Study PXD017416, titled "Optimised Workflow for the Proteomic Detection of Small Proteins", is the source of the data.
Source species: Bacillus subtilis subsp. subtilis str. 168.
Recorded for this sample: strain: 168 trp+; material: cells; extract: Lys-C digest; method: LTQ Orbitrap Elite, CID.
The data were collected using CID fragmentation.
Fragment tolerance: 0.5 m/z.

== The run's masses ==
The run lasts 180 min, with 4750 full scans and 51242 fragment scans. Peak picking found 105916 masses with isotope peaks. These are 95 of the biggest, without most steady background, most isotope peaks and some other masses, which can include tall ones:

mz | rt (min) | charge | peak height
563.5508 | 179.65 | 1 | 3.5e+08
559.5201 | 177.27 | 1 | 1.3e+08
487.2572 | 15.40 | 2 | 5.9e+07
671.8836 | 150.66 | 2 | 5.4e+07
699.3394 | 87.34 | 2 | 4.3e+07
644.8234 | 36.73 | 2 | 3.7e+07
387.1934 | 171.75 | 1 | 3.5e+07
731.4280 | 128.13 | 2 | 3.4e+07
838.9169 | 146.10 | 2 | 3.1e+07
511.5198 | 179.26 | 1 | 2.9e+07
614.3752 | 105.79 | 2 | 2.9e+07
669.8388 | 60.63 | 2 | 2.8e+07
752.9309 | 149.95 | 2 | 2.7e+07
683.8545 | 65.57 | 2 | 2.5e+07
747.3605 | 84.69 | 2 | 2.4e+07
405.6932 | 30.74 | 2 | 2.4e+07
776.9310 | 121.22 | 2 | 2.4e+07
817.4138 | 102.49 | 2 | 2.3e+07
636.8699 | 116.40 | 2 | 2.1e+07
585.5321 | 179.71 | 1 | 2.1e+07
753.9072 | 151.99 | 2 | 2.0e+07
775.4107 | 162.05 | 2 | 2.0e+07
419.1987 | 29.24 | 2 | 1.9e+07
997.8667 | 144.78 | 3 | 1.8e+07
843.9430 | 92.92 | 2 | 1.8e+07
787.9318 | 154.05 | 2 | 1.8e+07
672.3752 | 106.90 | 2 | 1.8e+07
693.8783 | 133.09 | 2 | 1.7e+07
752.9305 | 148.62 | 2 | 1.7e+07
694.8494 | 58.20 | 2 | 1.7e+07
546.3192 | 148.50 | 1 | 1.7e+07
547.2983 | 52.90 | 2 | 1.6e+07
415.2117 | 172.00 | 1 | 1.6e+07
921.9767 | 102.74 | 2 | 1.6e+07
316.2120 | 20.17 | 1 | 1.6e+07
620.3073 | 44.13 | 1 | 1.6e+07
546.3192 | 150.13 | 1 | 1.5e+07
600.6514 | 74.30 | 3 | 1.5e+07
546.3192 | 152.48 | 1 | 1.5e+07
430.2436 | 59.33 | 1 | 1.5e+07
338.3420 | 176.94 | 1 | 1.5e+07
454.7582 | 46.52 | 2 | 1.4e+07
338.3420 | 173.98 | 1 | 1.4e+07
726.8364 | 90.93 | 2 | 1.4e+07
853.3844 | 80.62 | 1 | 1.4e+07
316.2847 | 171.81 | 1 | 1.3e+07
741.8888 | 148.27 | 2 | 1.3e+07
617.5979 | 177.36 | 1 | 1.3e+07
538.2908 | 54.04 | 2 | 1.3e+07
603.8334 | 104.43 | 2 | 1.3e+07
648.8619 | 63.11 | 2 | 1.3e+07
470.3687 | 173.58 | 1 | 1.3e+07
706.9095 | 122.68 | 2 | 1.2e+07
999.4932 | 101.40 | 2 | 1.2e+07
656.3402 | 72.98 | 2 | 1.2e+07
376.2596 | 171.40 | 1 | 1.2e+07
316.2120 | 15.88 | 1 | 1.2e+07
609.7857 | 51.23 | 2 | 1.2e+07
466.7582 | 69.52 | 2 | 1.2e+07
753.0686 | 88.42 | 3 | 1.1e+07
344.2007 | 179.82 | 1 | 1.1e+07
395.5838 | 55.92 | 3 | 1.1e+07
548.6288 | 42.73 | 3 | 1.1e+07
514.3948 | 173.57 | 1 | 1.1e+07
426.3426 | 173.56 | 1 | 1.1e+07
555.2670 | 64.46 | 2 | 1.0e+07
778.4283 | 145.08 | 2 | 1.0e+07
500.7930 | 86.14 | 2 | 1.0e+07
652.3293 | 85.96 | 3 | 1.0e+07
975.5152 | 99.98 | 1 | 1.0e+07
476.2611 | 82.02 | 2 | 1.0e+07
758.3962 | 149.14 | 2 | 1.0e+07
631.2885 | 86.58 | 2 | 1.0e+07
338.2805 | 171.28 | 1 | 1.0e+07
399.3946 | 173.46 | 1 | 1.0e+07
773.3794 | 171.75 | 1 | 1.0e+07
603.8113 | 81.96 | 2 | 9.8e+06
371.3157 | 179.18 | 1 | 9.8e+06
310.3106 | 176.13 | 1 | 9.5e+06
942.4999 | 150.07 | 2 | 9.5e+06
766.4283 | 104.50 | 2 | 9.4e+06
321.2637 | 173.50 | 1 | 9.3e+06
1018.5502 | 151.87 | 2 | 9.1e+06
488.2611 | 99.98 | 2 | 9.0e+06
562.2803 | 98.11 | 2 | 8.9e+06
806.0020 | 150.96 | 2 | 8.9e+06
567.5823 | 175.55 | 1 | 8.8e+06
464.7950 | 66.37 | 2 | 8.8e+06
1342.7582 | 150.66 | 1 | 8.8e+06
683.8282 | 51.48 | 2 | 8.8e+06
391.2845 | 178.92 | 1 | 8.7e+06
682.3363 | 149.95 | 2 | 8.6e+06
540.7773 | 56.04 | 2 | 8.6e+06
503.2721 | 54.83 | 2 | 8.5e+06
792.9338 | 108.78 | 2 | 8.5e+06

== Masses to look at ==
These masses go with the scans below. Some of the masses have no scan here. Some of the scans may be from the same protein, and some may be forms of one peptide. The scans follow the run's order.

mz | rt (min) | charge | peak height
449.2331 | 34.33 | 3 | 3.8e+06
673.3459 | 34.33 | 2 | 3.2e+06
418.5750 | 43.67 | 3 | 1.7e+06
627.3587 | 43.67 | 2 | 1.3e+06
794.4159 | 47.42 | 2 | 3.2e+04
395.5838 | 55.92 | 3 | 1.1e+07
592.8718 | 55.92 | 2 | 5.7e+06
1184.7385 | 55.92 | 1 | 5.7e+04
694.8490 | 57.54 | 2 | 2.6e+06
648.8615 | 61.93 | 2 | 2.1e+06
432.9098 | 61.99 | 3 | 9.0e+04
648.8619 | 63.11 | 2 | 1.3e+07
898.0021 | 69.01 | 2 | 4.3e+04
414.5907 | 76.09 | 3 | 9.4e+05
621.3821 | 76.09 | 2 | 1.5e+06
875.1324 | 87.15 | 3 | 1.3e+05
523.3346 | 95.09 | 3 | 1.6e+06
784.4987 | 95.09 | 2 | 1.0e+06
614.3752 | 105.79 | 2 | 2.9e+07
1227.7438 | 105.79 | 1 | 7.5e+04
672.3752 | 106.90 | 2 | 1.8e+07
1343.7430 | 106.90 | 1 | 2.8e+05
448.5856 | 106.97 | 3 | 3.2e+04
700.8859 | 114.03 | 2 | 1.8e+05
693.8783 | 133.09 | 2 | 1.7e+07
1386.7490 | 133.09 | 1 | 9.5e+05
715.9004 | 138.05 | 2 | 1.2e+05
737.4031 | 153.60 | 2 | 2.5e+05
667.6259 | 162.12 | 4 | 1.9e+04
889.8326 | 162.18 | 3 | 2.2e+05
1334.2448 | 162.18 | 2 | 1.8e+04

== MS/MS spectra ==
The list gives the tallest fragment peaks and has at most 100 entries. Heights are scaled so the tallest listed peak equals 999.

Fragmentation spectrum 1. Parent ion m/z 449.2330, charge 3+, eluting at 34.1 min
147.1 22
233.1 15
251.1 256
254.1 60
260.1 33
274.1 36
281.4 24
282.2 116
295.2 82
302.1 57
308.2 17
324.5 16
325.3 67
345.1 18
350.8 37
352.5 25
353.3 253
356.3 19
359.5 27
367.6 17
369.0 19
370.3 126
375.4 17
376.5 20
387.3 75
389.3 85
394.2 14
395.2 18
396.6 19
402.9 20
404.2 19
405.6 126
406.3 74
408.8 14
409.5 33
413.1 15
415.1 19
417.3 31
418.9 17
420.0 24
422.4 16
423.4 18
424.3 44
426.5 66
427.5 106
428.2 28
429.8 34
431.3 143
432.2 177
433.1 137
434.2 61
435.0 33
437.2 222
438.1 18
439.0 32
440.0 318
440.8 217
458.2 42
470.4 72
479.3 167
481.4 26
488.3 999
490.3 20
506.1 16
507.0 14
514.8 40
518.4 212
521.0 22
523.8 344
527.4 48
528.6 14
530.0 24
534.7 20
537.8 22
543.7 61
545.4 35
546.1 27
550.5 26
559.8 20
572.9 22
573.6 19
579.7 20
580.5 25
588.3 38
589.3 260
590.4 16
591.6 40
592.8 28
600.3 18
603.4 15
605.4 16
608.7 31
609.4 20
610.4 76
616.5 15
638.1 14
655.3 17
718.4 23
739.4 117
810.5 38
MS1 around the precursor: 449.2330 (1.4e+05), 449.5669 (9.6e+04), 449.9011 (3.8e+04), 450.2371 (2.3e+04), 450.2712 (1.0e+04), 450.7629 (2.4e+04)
Fragment annotation: y(1) 147.1, b(3)-H2O 282.2, y(5)^2 295.2, b(4)-H2O 353.3, b(7)-H2O^2 370.3, y(3) 389.3, y(7)^2 424.3, b(9)^2 or y(8)-H2O^2 479.3, b(5)-H2O 481.4, y(8)^2 488.3, y(4) 518.4, y(9)^2 523.8, y(10)^2 580.5, y(5) 589.3, y(5) iso1 590.4, y(6) 718.4, b(7)-H2O 739.4
Best match: EGIAKEEAEELK, almost certain

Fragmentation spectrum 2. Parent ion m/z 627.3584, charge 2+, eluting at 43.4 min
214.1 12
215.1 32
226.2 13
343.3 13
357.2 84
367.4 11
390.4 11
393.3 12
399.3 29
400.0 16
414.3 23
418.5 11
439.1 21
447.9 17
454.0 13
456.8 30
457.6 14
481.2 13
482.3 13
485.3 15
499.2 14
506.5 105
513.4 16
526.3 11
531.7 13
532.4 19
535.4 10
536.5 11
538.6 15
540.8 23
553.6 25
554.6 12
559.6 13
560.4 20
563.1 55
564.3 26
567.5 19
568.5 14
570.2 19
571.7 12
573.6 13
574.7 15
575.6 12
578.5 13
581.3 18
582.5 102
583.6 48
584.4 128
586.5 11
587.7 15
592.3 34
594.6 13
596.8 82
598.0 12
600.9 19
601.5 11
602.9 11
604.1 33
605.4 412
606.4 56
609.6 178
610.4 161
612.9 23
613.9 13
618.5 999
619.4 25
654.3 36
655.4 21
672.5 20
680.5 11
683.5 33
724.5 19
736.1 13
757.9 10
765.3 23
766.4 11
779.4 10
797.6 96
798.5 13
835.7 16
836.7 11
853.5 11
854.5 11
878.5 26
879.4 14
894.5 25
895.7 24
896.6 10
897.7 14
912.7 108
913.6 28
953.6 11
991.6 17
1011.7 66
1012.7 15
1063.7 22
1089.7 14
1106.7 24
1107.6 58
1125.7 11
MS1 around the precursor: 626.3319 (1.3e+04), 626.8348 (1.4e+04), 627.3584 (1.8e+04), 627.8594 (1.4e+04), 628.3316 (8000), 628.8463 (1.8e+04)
Fragment annotation: a(2) 215.1, y(3) 357.2, y(7)^2 399.3, b(4)-H2O 439.1, y(8)^2 456.8, y(9)^2 506.5, y(10)^2 563.1, y(5) 582.5, y(5) iso1 583.6, precursor-H2O^2 618.5, b(6)-H2O 654.3, b(6) 672.5, y(6) 683.5, y(7) 797.6, y(7) iso1 798.5, y(8)-H2O 894.5, y(8) 912.7, y(8) iso1 913.6, y(9) 1011.7, y(9) iso1 1012.7, y(10)-H2O 1106.7, b(10) 1107.6
Best match: ELVDNTPKPLK, almost certain

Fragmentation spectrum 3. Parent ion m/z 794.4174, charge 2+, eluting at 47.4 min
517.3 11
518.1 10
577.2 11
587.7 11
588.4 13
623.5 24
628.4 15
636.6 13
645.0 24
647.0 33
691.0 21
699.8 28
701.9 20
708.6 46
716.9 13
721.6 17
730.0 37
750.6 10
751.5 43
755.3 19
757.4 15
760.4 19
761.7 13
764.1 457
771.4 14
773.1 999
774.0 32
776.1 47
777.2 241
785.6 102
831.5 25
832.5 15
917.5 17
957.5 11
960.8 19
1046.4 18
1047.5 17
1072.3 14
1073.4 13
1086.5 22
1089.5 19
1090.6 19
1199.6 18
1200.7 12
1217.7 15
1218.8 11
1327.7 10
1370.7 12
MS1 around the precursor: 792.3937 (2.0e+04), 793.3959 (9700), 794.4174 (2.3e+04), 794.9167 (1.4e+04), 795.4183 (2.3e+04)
Fragment annotation: y(11)^2 645.0, y(13)^2 730.0, precursor-H2O^2 785.6, y(7) 831.5, y(7) iso1 832.5, b(10) 1086.5
Best match: EGIAKEEAEELK[Carbamyl]AK, less likely

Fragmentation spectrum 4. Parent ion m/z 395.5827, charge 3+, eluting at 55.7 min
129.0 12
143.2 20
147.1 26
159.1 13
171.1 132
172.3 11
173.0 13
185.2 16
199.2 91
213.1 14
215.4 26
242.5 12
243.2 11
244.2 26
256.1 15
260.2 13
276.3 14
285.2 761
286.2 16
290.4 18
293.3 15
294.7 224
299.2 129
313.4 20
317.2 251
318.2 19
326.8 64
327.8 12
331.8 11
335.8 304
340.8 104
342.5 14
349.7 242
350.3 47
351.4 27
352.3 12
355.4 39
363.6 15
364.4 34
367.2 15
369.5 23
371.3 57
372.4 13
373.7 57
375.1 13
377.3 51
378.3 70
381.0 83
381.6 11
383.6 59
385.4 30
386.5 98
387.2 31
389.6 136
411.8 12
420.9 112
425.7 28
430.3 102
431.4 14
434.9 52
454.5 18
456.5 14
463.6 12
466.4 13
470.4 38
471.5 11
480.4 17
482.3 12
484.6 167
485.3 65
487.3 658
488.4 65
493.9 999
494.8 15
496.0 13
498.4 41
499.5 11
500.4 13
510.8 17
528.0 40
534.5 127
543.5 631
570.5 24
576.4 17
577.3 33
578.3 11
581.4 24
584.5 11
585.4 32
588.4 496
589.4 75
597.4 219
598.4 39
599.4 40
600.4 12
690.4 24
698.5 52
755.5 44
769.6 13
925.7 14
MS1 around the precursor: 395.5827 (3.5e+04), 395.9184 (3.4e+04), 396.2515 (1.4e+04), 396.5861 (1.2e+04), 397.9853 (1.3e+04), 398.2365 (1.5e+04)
Fragment annotation: y(1) 147.1, a(2) 171.1, b(2) 199.2, y(5)^2 244.2, y(6)^2 294.7, b(5)^2 or y(3)-H2O 299.2, y(3) 317.2, b(6)-H2O^2 340.8, b(6)^2 349.7, b(3) 355.4, b(7)^2 378.3, precursor-H2O^3 389.6, y(4) 430.3, y(4) iso1 431.4, b(8)^2 434.9, y(5) 487.3, y(5) iso1 488.4, y(9)^2 493.9, y(10)-H2O^2 534.5, y(10)^2 543.5, y(6) 588.4, y(6) iso1 589.4, b(5) 597.4, b(5) iso1 598.4, b(6) 698.5, b(7) 755.5
Best match: VVREITGLGLK, almost certain

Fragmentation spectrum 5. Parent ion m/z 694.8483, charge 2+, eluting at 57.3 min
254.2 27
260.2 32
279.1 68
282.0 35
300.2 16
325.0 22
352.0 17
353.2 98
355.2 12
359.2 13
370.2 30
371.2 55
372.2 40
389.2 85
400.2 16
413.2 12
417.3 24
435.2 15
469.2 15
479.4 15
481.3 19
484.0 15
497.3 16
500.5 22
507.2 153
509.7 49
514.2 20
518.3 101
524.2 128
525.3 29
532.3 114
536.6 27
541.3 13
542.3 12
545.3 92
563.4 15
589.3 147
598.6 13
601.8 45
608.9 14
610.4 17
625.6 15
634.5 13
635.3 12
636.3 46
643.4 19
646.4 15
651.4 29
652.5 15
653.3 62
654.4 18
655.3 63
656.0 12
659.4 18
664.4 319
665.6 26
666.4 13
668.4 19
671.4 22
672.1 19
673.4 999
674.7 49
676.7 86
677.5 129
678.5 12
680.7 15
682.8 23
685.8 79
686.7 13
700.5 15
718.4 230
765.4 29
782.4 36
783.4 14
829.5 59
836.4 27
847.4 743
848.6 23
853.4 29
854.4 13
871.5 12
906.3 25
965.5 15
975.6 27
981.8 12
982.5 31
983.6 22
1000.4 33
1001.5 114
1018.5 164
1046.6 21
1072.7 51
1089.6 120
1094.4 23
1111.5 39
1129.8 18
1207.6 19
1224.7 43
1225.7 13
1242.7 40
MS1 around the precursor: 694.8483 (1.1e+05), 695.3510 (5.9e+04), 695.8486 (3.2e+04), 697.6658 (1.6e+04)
Relative to scan 1, the neutral mass is about 43.00 Da heavier. The peaks in common include scan 1's y(3), y(4), y(5) and y(6). Moved by the same mass, divided by the ion's charge: scan 1's y(9)^2 to 545.3, y(10)^2 to 601.8.
Fragment annotation: y(2) 260.2, b(4)-H2O 353.2, y(3) 389.2, a(5) 514.2, y(4) 518.3, b(5)-H2O 524.2, y(9)^2 545.3, y(5) 589.3, y(10)^2 601.8, b(6)-H2O 653.3, b(6) 671.4, y(6) 718.4, b(7)-H2O 782.4, y(7) 847.4, y(7) iso1 848.6, b(8)-H2O 853.4, b(9)-H2O 982.5, b(9) 1000.4, y(8)-NH3 1001.5, y(8) 1018.5, y(9) 1089.6, b(10)-H2O 1111.5, b(11)-H2O 1224.7, b(11)-H2O iso1 1225.7
Best match: EGIAK[Carbamyl]EEAEELK, highly likely

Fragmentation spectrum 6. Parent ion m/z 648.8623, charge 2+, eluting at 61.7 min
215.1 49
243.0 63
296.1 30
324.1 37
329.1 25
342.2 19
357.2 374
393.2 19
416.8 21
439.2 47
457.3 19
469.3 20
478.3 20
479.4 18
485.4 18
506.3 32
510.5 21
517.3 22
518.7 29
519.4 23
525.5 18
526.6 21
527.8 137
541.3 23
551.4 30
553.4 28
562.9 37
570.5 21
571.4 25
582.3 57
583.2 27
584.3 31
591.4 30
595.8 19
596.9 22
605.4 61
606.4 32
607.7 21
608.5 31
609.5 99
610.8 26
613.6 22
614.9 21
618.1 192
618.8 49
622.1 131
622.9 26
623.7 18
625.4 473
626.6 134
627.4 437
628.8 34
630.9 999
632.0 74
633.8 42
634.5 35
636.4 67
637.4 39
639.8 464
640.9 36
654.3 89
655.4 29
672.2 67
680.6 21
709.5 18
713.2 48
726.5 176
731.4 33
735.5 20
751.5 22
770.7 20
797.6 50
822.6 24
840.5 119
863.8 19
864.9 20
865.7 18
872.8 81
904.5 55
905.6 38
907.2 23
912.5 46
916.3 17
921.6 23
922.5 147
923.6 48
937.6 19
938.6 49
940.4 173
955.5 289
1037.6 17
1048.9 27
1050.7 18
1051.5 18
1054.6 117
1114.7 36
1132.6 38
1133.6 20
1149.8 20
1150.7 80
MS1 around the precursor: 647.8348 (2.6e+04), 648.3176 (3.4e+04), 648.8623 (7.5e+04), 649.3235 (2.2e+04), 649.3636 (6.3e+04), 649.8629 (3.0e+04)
Relative to scan 2, this peptide measures about 43.01 Da heavier. The peaks in common include that scan's y(3). Moved by the same mass: scan 2's y(5) to 625.4, y(6) to 726.5, y(7) to 840.5, y(8) to 955.5, y(9) to 1054.6.
Fragment annotation: a(2) 215.1, b(3)-H2O 324.1, y(3) 357.2, b(4)-H2O 439.2, y(9)^2 527.8, b(5)-H2O 553.4, b(5) 571.4, y(5) 625.4, precursor-H2O^2 639.8, b(6)-H2O 654.3, y(6) 726.5, y(7)-H2O 822.6, y(7) 840.5, a(8) 912.5, b(8)-H2O 922.5, b(8) 940.4, y(8) 955.5, y(9) 1054.6, b(10)-H2O 1132.6
Best match: ELVDNTPK[Carbamyl]PLK, highly likely

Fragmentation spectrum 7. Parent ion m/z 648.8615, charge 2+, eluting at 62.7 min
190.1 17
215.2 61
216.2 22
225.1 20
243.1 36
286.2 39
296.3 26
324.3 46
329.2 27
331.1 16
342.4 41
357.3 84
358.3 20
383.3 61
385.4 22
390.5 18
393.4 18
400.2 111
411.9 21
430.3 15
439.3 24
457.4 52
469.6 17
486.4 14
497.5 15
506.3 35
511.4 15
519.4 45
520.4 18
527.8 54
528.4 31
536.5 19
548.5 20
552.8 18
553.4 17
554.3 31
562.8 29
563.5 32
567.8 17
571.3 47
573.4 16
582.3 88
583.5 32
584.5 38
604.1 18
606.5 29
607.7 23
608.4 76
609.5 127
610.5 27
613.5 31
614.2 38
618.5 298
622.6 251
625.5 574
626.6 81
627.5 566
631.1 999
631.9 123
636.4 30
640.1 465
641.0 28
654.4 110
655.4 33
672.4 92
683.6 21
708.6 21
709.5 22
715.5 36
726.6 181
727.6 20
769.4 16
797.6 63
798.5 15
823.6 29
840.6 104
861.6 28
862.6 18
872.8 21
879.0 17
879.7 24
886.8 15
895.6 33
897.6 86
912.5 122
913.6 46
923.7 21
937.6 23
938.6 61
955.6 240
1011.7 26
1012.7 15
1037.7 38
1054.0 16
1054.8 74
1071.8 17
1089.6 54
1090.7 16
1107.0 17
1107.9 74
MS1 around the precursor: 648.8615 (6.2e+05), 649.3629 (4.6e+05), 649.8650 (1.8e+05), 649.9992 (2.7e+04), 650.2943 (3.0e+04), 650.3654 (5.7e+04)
Fragment annotation: none
Best match: unknown

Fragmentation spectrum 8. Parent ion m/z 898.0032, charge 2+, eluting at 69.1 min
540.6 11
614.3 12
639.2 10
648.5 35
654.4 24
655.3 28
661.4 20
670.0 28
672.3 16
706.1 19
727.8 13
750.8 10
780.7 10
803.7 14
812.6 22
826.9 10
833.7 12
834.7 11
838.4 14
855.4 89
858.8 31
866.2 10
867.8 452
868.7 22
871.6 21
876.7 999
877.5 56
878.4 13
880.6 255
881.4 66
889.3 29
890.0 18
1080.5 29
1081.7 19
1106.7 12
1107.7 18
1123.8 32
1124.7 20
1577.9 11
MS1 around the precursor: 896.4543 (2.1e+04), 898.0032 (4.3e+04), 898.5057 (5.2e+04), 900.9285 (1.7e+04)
Fragment annotation: none
Best match: none found

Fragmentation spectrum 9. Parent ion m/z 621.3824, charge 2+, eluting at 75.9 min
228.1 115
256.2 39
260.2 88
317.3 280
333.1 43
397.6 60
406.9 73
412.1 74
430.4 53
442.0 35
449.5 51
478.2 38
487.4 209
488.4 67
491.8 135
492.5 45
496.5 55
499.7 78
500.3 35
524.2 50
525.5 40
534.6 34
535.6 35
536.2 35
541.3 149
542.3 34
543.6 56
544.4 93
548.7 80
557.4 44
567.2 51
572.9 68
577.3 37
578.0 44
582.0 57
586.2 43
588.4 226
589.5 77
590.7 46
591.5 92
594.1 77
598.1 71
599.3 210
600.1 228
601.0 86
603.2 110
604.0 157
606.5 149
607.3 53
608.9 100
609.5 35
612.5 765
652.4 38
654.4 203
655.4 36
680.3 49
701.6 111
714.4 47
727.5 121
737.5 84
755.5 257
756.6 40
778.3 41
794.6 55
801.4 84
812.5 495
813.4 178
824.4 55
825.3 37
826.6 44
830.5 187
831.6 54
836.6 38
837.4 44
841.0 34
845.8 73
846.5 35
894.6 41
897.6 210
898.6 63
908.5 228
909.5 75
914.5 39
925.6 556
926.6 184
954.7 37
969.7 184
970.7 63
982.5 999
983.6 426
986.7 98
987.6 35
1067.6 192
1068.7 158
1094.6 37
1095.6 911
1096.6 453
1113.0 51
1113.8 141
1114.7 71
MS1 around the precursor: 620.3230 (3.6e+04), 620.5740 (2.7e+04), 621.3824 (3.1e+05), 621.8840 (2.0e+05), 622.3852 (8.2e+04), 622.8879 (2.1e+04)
Compared with scan 4, the neutral mass is about 57.02 Da heavier. Shared peaks include that scan's y(3), y(4), y(5) and y(6). Shifted by that mass: scan 4's b(2) to 256.2, b(5) to 654.4, b(6) to 755.5, b(7) to 812.5.
Fragment annotation: a(2) 228.1, b(2) 256.2, y(2) 260.2, y(3) 317.3, y(4) 430.4, y(5) 487.4, y(5) iso1 488.4, b(9)^2 491.8, b(4)-NH3 524.2, b(4) 541.3, b(4) iso1 542.3, y(6) 588.4, y(6) iso1 589.5, precursor-H2O^2 612.5, b(5) 654.4, b(5) iso1 655.4, y(7) 701.6, a(6) 727.5, b(6)-H2O 737.5, b(6) 755.5, b(6) iso1 756.6, b(7)-H2O 794.6, b(7) 812.5, b(7) iso1 813.4, y(8) 830.5, y(8) iso1 831.6, a(8) 897.6, b(8)-NH3 908.5, b(8)-NH3 iso1 909.5, b(8) 925.6, b(8) iso1 926.6, b(9) 982.5, b(9) iso1 983.6, y(9) 986.7, y(9) iso1 987.6, b(10) 1095.6, b(10) iso1 1096.6
Best match: [Carbamidomethyl]-VVREITGLGLK, highly likely

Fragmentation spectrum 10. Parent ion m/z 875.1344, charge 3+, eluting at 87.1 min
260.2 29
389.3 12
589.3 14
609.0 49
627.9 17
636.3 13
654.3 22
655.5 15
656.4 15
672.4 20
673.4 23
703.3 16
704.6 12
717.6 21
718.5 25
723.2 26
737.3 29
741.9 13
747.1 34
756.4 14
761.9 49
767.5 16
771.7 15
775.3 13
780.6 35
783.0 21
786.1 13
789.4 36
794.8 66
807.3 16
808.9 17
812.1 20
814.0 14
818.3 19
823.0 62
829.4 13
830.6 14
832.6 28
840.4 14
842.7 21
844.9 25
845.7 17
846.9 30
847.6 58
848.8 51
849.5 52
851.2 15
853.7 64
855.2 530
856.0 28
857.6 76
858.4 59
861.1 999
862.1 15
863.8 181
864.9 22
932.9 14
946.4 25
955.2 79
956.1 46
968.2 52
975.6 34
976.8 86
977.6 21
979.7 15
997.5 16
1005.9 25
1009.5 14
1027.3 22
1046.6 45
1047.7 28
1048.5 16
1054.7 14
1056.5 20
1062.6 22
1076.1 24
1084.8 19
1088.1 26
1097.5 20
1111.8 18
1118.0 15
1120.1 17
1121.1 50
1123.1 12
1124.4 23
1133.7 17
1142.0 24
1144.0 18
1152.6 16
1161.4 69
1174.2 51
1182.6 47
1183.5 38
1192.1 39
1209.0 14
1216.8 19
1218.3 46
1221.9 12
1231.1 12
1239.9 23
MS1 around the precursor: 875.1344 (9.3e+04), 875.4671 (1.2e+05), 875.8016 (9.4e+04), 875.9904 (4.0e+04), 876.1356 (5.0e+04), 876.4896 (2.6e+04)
Fragment annotation: none
Best match: no peptide assigned

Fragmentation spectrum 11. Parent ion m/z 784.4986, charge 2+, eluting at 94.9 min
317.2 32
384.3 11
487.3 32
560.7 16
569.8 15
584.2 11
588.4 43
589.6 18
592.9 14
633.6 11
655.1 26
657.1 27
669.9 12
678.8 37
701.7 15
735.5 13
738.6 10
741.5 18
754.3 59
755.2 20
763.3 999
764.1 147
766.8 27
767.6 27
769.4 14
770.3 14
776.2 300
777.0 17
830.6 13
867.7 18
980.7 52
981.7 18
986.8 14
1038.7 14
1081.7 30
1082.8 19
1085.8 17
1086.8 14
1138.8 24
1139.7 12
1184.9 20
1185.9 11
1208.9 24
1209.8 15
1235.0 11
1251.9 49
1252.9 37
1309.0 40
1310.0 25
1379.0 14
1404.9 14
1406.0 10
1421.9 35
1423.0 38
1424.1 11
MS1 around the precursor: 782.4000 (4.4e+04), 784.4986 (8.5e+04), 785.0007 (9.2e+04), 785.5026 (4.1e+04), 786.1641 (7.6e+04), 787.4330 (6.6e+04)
Compared with scan 9, the neutral mass is about 326.23 Da heavier. Recurring here: scan 9's y(3), y(5) and y(6). Moved by the same mass: scan 9's b(5) to 980.7 (b(8) here), b(6) to 1081.7 (b(9) here), b(7) to 1138.8 (b(10) here), b(8) to 1251.9 (b(11) here), b(9) to 1309.0 (b(12) here).
Fragment annotation: y(3) 317.2, y(5) 487.3, y(6) 588.4, y(6) iso1 589.6, b(12)^2 655.1, y(12)^2 657.1, b(8) 980.7, b(8) iso1 981.7, b(9) 1081.7, b(9) iso1 1082.8, b(10) 1138.8, b(10) iso1 1139.7, b(11) 1251.9, b(11) iso1 1252.9, b(12) 1309.0, b(12) iso1 1310.0, b(13) 1421.9, b(13) iso1 1423.0
Best match: [Carbamyl]-VIKVVREITGLGLK, highly likely; VIK[Carbamyl]VVREITGLGLK, less likely

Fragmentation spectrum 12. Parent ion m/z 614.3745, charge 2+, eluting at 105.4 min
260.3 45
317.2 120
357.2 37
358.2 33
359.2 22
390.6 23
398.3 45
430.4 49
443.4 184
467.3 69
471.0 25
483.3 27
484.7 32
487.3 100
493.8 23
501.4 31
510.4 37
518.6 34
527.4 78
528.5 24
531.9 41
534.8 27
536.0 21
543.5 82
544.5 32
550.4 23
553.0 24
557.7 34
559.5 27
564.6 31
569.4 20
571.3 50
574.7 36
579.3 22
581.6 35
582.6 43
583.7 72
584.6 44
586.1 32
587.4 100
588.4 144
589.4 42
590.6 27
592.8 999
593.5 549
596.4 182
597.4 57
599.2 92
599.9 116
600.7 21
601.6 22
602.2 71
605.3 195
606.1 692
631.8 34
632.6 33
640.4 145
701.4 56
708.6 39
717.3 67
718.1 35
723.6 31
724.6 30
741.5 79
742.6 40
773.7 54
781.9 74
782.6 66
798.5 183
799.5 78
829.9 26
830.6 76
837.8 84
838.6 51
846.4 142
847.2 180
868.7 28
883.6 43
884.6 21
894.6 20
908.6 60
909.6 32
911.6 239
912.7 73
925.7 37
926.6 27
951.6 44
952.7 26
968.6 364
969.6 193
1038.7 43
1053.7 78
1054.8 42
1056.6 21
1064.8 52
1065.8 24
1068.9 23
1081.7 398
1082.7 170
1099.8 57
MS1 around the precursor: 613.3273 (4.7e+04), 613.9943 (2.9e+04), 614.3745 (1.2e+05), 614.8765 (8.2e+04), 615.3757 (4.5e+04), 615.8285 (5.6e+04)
Against scan 9, the neutral mass is about 14.02 Da lighter. Shared peaks include scan 9's y(2), y(3), y(4), y(5), y(6) and y(8). Shifted by that mass: that scan's b(4) to 527.4, b(5) to 640.4, b(6) to 741.5, b(7) to 798.5, b(8) to 911.6.
Fragment annotation: y(2) 260.3, y(3) 317.2, b(3) 398.3, y(4) 430.4, y(5) 487.3, b(4)-NH3 510.4, b(4) 527.4, b(4) iso1 528.5, y(10)^2 543.5, y(6) 588.4, y(6) iso1 589.4, precursor-H2O^2 605.3, b(5) 640.4, b(6) 741.5, b(6) iso1 742.6, b(7) 798.5, b(7) iso1 799.5, y(8) 830.6, b(8)-NH3 894.6, b(8) 911.6, b(8) iso1 912.7, b(9)-NH3 951.6, b(9)-NH3 iso1 952.7, b(9) 968.6, b(10)-NH3 1064.8, b(10)-NH3 iso1 1065.8, b(10) 1081.7, b(10) iso1 1082.7
Best match: [Carbamyl]-VVREITGLGLK, highly likely

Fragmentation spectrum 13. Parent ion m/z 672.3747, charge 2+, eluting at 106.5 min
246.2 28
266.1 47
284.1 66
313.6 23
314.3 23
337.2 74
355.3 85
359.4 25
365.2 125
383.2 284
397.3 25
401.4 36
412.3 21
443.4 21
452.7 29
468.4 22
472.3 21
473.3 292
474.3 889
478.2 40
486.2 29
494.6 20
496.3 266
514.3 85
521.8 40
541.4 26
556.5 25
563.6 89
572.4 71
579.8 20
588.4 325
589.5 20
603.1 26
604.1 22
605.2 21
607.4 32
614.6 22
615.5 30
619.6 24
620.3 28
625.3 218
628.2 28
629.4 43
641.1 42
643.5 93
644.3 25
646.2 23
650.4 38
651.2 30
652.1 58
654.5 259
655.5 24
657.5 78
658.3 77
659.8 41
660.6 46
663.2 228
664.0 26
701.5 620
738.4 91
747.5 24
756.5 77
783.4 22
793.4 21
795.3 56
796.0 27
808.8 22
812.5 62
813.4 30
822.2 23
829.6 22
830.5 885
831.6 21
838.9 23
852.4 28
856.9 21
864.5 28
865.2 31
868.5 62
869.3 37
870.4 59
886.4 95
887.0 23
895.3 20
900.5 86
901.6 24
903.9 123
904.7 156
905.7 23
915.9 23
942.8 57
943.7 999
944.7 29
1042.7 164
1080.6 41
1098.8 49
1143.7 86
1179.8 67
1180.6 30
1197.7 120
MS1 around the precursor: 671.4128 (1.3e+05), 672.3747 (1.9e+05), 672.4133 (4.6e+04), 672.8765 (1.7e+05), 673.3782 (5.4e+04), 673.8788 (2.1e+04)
Fragment annotation: y(2) 246.2, b(3)-H2O 284.1, y(3) 359.4, b(4)-H2O 383.2, b(4) 401.4, y(4) 474.3, b(5)-H2O 496.3, b(5) 514.3, y(10)-H2O^2 563.6, y(5) 588.4, y(5) iso1 589.5, b(6)-H2O 625.3, b(6) 643.5, b(6) iso1 644.3, precursor-H2O^2 663.2, y(6) 701.5, b(7)-H2O 738.4, b(7) 756.5, y(7)-H2O 812.5, y(7) 830.5, y(7) iso1 831.6, b(8)-H2O 852.4, y(8) 943.7, y(8) iso1 944.7, y(9) 1042.7, b(10)-H2O 1080.6, y(10) 1143.7, b(11)-H2O 1179.8, b(11) 1197.7
Best match: EATVLELNDLVK, almost certain

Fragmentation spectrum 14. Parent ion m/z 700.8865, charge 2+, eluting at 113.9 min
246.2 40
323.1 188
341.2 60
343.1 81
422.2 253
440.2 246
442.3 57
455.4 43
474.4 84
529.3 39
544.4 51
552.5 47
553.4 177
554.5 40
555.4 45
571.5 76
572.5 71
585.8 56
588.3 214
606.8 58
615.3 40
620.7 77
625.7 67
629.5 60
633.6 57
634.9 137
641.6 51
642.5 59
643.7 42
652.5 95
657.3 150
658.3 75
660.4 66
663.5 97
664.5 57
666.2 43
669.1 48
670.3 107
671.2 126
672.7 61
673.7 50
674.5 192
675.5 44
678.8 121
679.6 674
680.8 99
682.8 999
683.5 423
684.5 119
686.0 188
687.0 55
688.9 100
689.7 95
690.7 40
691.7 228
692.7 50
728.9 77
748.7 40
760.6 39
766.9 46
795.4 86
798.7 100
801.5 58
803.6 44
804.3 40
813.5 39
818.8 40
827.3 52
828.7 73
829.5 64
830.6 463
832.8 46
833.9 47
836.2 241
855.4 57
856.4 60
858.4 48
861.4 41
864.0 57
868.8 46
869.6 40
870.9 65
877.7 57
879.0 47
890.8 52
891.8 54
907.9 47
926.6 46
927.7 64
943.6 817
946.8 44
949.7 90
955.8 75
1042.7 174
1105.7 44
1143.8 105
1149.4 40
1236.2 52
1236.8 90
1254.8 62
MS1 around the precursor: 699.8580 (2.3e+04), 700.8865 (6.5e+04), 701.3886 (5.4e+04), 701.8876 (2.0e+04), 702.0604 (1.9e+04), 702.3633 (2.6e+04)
Fragment annotation: y(2) 246.2, b(3)-H2O 341.2, b(4)-H2O 440.2, y(4) 474.4, b(5)-H2O 553.4, b(5)-H2O iso1 554.5, y(5) 588.3, precursor-H2O^2 691.7, b(7)-H2O 795.4, y(7) 830.6, y(8)-NH3 926.6, b(8) 927.7, y(8) 943.6, y(9) or b(9) 1042.7, y(10) 1143.8, b(11)-H2O 1236.8, b(11) 1254.8
Best match: [Carbamidomethyl]-EATVLELNDLVK, about even; E[Carbamidomethyl]ATVLELNDLVK, less likely

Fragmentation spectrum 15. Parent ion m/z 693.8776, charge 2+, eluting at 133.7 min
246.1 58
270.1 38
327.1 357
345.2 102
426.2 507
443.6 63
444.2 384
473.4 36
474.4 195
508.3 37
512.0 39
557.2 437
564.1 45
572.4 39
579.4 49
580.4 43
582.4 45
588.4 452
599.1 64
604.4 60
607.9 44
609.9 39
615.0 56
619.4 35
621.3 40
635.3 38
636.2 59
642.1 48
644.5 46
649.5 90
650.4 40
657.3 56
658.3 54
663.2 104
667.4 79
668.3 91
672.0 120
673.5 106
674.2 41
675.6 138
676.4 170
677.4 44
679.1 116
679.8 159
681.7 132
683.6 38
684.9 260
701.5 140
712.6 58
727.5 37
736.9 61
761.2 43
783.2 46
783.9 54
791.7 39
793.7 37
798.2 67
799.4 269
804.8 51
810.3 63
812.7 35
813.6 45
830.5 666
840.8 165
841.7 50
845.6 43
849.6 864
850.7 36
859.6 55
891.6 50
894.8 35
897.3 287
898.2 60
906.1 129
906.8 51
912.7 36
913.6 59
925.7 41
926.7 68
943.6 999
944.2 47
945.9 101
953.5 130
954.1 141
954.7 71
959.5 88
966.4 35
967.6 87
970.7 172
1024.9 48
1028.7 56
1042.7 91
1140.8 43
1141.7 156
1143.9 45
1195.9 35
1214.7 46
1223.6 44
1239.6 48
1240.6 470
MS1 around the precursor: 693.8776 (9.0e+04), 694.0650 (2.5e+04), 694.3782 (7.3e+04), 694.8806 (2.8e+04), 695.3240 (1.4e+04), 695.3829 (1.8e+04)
Compared with scan 13, the neutral mass is about 43.01 Da heavier. Shared peaks include scan 13's y(4), y(5), y(6), y(7), y(8) and y(9). Moved by the same mass: that scan's b(4) to 444.2, b(5) to 557.2, b(7) to 799.4, b(11) to 1240.6.
Fragment annotation: b(3)-H2O 327.1, b(3) 345.2, b(4)-H2O 426.2, b(4) 444.2, y(4) 474.4, b(5) 557.2, y(10)^2 572.4, y(5) 588.4, b(6)-H2O 668.3, precursor-H2O^2 684.9, y(6) 701.5, b(7) 799.4, y(7) 830.5, b(8) 913.6, y(8) 943.6, y(9) 1042.7, b(10) 1141.7, y(11) 1214.7, b(11)-NH3 1223.6, b(11) 1240.6
Best match: [Carbamyl]-EATVLELNDLVK, highly likely

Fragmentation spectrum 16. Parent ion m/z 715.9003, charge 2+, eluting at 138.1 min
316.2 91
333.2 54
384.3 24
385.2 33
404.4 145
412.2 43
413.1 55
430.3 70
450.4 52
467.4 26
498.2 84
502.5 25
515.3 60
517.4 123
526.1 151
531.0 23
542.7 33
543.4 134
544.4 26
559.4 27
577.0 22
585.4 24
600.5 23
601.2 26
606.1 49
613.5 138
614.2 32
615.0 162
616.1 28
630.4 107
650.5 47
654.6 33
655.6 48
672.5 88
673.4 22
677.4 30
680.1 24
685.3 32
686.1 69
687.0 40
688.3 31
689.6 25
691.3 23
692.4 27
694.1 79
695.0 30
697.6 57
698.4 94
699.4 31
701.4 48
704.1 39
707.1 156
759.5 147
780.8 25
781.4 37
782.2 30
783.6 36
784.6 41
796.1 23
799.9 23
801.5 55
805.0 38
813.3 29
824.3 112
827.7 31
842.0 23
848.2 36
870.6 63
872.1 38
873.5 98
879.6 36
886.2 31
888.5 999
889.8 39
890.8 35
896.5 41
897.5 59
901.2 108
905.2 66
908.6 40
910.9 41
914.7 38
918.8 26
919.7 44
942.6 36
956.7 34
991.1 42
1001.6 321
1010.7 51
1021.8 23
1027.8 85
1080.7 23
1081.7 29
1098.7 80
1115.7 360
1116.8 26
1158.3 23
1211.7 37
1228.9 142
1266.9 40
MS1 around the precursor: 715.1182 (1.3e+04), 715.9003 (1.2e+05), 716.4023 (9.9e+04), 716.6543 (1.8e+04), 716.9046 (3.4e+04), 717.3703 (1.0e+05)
Fragment annotation: b(3) 316.2, y(3) 333.2, y(4) 404.4, b(4)-H2O 412.2, b(4)-NH3 413.1, b(4) 430.3, y(5) 517.4, b(5) 543.4, b(5) iso1 544.4, y(6)-NH3 613.5, y(11)^2 615.0, y(6) 630.4, b(6) 672.5, b(6) iso1 673.4, precursor-H2O^2 707.1, y(7) 759.5, b(7) 801.5, y(8)-H2O 870.6, y(8) 888.5, b(8)-H2O 896.5, b(8)-NH3 897.5, y(9) 1001.6, b(10)-H2O 1080.7, b(10)-NH3 1081.7, b(10) 1098.7, y(10) 1115.7, y(10) iso1 1116.8, y(11)-NH3 1211.7, y(11) 1228.9
Best match: MALNIEEIIASVK, almost certain

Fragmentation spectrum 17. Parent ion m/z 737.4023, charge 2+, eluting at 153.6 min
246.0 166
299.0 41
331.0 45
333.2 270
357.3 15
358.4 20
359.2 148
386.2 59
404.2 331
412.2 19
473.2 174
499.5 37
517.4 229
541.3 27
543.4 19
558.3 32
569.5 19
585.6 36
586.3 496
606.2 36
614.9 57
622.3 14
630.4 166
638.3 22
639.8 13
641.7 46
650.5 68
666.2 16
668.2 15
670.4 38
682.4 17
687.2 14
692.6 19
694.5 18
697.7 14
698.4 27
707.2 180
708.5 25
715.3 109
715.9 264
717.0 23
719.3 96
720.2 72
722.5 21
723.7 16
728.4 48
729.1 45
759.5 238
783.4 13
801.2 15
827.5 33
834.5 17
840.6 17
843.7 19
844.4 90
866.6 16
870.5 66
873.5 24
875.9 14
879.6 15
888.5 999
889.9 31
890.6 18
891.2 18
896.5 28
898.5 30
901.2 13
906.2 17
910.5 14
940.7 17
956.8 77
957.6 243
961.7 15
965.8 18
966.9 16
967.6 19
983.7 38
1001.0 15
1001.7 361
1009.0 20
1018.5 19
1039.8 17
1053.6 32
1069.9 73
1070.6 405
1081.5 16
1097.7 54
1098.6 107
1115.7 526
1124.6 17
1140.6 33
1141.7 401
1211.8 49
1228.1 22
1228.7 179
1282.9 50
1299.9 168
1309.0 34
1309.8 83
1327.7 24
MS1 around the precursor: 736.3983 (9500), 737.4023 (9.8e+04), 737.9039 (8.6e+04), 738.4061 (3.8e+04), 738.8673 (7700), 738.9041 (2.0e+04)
Compared with scan 16, this peptide measures about 43.00 Da heavier. Shared peaks include scan 16's y(5), y(6), y(7), y(8), y(9), y(10), y(11) and y(11)^2. Shifted by that mass: scan 16's b(3) to 359.2, b(4) to 473.2, b(5) to 586.3, b(6) to 715.3, b(7) to 844.4.
Fragment annotation: b(2) 246.0, y(3) 333.2, b(3) 359.2, y(4) 404.2, b(4) 473.2, y(5) 517.4, b(5) 586.3, y(11)^2 614.9, y(6) 630.4, y(12)^2 650.5, b(6)-NH3 698.4, b(6) 715.3, precursor-H2O^2 728.4, y(7) 759.5, b(7)-NH3 827.5, b(7) 844.4, y(8)-H2O 870.5, y(8) 888.5, b(8) 957.6, y(9)-H2O 983.7, y(9) 1001.7, b(9)-NH3 1053.6, b(9) 1070.6, y(10)-H2O 1097.7, y(10)-NH3 1098.6, y(10) 1115.7, b(10) 1141.7, y(11) 1228.7, y(12) 1299.9, b(12)-H2O 1309.8, b(12) 1327.7
Best match: [Carbamyl]-MALNIEEIIASVK, highly likely

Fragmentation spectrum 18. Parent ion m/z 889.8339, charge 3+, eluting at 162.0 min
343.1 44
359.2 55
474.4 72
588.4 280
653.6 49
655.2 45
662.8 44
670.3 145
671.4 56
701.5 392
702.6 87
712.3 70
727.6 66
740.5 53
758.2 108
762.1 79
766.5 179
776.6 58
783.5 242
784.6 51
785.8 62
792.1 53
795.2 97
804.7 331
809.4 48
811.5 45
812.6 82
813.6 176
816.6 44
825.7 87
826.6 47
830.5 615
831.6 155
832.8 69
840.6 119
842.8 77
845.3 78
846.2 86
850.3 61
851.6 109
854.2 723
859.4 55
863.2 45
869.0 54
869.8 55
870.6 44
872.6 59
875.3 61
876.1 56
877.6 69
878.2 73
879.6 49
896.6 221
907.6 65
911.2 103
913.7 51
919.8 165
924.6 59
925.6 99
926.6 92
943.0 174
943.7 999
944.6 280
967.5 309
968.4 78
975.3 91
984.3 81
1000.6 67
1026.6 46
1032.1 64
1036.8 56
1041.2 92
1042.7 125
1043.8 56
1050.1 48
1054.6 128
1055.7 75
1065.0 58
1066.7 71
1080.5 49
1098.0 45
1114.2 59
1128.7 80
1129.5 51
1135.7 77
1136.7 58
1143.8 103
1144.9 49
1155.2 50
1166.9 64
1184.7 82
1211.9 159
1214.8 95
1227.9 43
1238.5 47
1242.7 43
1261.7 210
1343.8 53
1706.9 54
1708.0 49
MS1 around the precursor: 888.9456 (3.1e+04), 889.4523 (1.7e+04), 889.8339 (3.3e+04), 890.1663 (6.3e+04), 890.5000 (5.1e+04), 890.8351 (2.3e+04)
Relative to scan 15, this peptide measures about 1280.74 Da heavier. Shared peaks include scan 15's y(4), y(5), y(6), y(7), y(8), y(9) and y(11).
Fragment annotation: y(4) 474.4, y(5) 588.4, b(6) 670.3, b(6) iso1 671.4, y(6) 701.5, y(6) iso1 702.6, b(13)^2 727.6, y(13)^2 758.2, b(7)-NH3 766.5, b(7) 783.5, b(7) iso1 784.6, b(15)-H2O^2 804.7, b(15)^2 or y(7)-NH3 813.6, y(7) 830.5, y(7) iso1 831.6, b(16)-H2O^2 854.2, b(16)^2 863.2, b(8) 896.6, b(17)^2 919.8, y(8)-H2O 925.6, y(17)^2 943.0, y(8) 943.7, y(8) iso1 944.6, b(9) 967.5, b(9) iso1 968.4, b(18)-H2O^2 975.3, b(18)^2 984.3, y(9) 1042.7, y(9) iso1 1043.8, b(10) 1054.6, b(10) iso1 1055.7, y(20)^2 1128.7, b(11)-H2O 1135.7, y(10) 1143.8, y(10) iso1 1144.9, b(21)^2 1155.2, b(22)^2 1211.9, y(11) 1214.8, y(12) 1343.8
Best match: ALNIEEIIASVK[Carbamyl]EATVLELNDLVK, highly likely

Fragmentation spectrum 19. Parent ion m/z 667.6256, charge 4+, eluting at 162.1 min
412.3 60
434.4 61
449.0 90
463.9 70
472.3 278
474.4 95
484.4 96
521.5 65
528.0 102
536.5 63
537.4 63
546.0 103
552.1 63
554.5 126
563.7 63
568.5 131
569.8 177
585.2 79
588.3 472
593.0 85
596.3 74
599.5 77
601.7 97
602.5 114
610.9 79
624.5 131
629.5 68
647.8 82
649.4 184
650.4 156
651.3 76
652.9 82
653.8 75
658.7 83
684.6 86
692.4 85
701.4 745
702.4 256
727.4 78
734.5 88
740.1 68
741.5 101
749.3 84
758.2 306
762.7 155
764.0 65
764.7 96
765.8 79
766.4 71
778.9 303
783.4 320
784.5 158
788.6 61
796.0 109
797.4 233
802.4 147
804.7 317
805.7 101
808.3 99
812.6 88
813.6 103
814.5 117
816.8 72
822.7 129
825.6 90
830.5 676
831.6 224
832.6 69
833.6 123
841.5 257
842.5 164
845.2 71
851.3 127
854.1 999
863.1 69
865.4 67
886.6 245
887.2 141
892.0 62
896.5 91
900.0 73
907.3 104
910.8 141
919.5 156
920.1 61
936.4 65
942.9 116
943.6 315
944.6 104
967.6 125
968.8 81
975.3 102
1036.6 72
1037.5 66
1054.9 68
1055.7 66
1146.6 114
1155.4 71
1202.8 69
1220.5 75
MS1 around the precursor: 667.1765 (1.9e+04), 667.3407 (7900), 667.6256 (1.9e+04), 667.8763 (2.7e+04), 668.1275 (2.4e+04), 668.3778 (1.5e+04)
Same neutral mass as scan 18, in a different charge state and at about the same time. The peaks in common include scan 18's b(16)^2, b(17)^2, y(4), y(5), y(6), y(7), y(8) and y(13)^2.
Fragment annotation: b(4) 412.3, y(8)^2 472.3, y(4) 474.4, y(5) 588.3, y(6) 701.4, y(6) iso1 702.4, b(13)^2 727.4, y(13)^2 758.2, b(7)-NH3 766.4, b(7) 783.4, b(7) iso1 784.5, b(15)^2 813.6, y(7) 830.5, y(7) iso1 831.6, b(16)-H2O^2 854.1, b(16)^2 863.1, y(16)^2 886.6, b(8) 896.5, b(17)^2 919.5, y(8) 943.6, y(8) iso1 944.6, b(9) 967.6, b(9) iso1 968.8, b(10)-H2O 1036.6
Best match: ALNIEEIIASVK[Carbamyl]EATVLELNDLVK, highly likely

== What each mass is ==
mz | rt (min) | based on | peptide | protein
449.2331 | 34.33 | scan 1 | EGIAKEEAEELK | rplL
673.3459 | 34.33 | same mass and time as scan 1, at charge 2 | EGIAKEEAEELK | rplL
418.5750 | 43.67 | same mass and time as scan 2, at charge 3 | ELVDNTPKPLK | rplL
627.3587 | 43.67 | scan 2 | ELVDNTPKPLK | rplL
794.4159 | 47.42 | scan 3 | EGIAKEEAEELK[Carbamyl]AK (only a guess) | rplL, if the peptide is right
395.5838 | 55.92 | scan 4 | VVREITGLGLK | rplL
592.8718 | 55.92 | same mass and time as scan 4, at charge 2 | VVREITGLGLK | rplL
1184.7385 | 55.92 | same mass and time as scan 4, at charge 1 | VVREITGLGLK | rplL
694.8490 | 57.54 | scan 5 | EGIAK[Carbamyl]EEAEELK | rplL
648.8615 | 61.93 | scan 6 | ELVDNTPK[Carbamyl]PLK | rplL
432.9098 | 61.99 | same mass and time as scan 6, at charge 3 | ELVDNTPK[Carbamyl]PLK | rplL
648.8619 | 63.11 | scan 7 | unknown | -
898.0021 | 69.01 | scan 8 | unknown | -
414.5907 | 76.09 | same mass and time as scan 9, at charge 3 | [Carbamidomethyl]-VVREITGLGLK | rplL
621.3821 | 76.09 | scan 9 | [Carbamidomethyl]-VVREITGLGLK | rplL
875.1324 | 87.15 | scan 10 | unknown | -
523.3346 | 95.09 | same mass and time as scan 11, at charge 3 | [Carbamyl]-VIKVVREITGLGLK (site uncertain) | rplL
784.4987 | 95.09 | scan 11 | [Carbamyl]-VIKVVREITGLGLK (site uncertain) | rplL
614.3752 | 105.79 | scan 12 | [Carbamyl]-VVREITGLGLK | rplL
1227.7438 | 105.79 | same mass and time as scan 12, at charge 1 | [Carbamyl]-VVREITGLGLK | rplL
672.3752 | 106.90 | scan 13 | EATVLELNDLVK | rplL
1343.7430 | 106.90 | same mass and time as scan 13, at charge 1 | EATVLELNDLVK | rplL
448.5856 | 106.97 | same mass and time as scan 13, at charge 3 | EATVLELNDLVK | rplL
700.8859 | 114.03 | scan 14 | [Carbamidomethyl]-EATVLELNDLVK (only a guess) | rplL, if the peptide is right
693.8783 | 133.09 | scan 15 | [Carbamyl]-EATVLELNDLVK | rplL
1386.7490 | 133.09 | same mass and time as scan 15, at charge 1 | [Carbamyl]-EATVLELNDLVK | rplL
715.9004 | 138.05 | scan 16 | MALNIEEIIASVK | rplL
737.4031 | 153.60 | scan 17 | [Carbamyl]-MALNIEEIIASVK | rplL
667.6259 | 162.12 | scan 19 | ALNIEEIIASVK[Carbamyl]EATVLELNDLVK | rplL
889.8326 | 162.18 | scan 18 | ALNIEEIIASVK[Carbamyl]EATVLELNDLVK | rplL
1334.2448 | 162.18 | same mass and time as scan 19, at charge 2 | ALNIEEIIASVK[Carbamyl]EATVLELNDLVK | rplL

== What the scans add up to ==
- Scans 1, 2, 4, 5, 6, 9, 11, 12, 13, 15, 16, 17, 18 and 19: 7 peptides of Large ribosomal subunit protein bL12 (rplL, P02394). These scans cover residues 1-25, 71-84 and 88-110 of its 123 residues. Scans 3 and 14 may belong here too.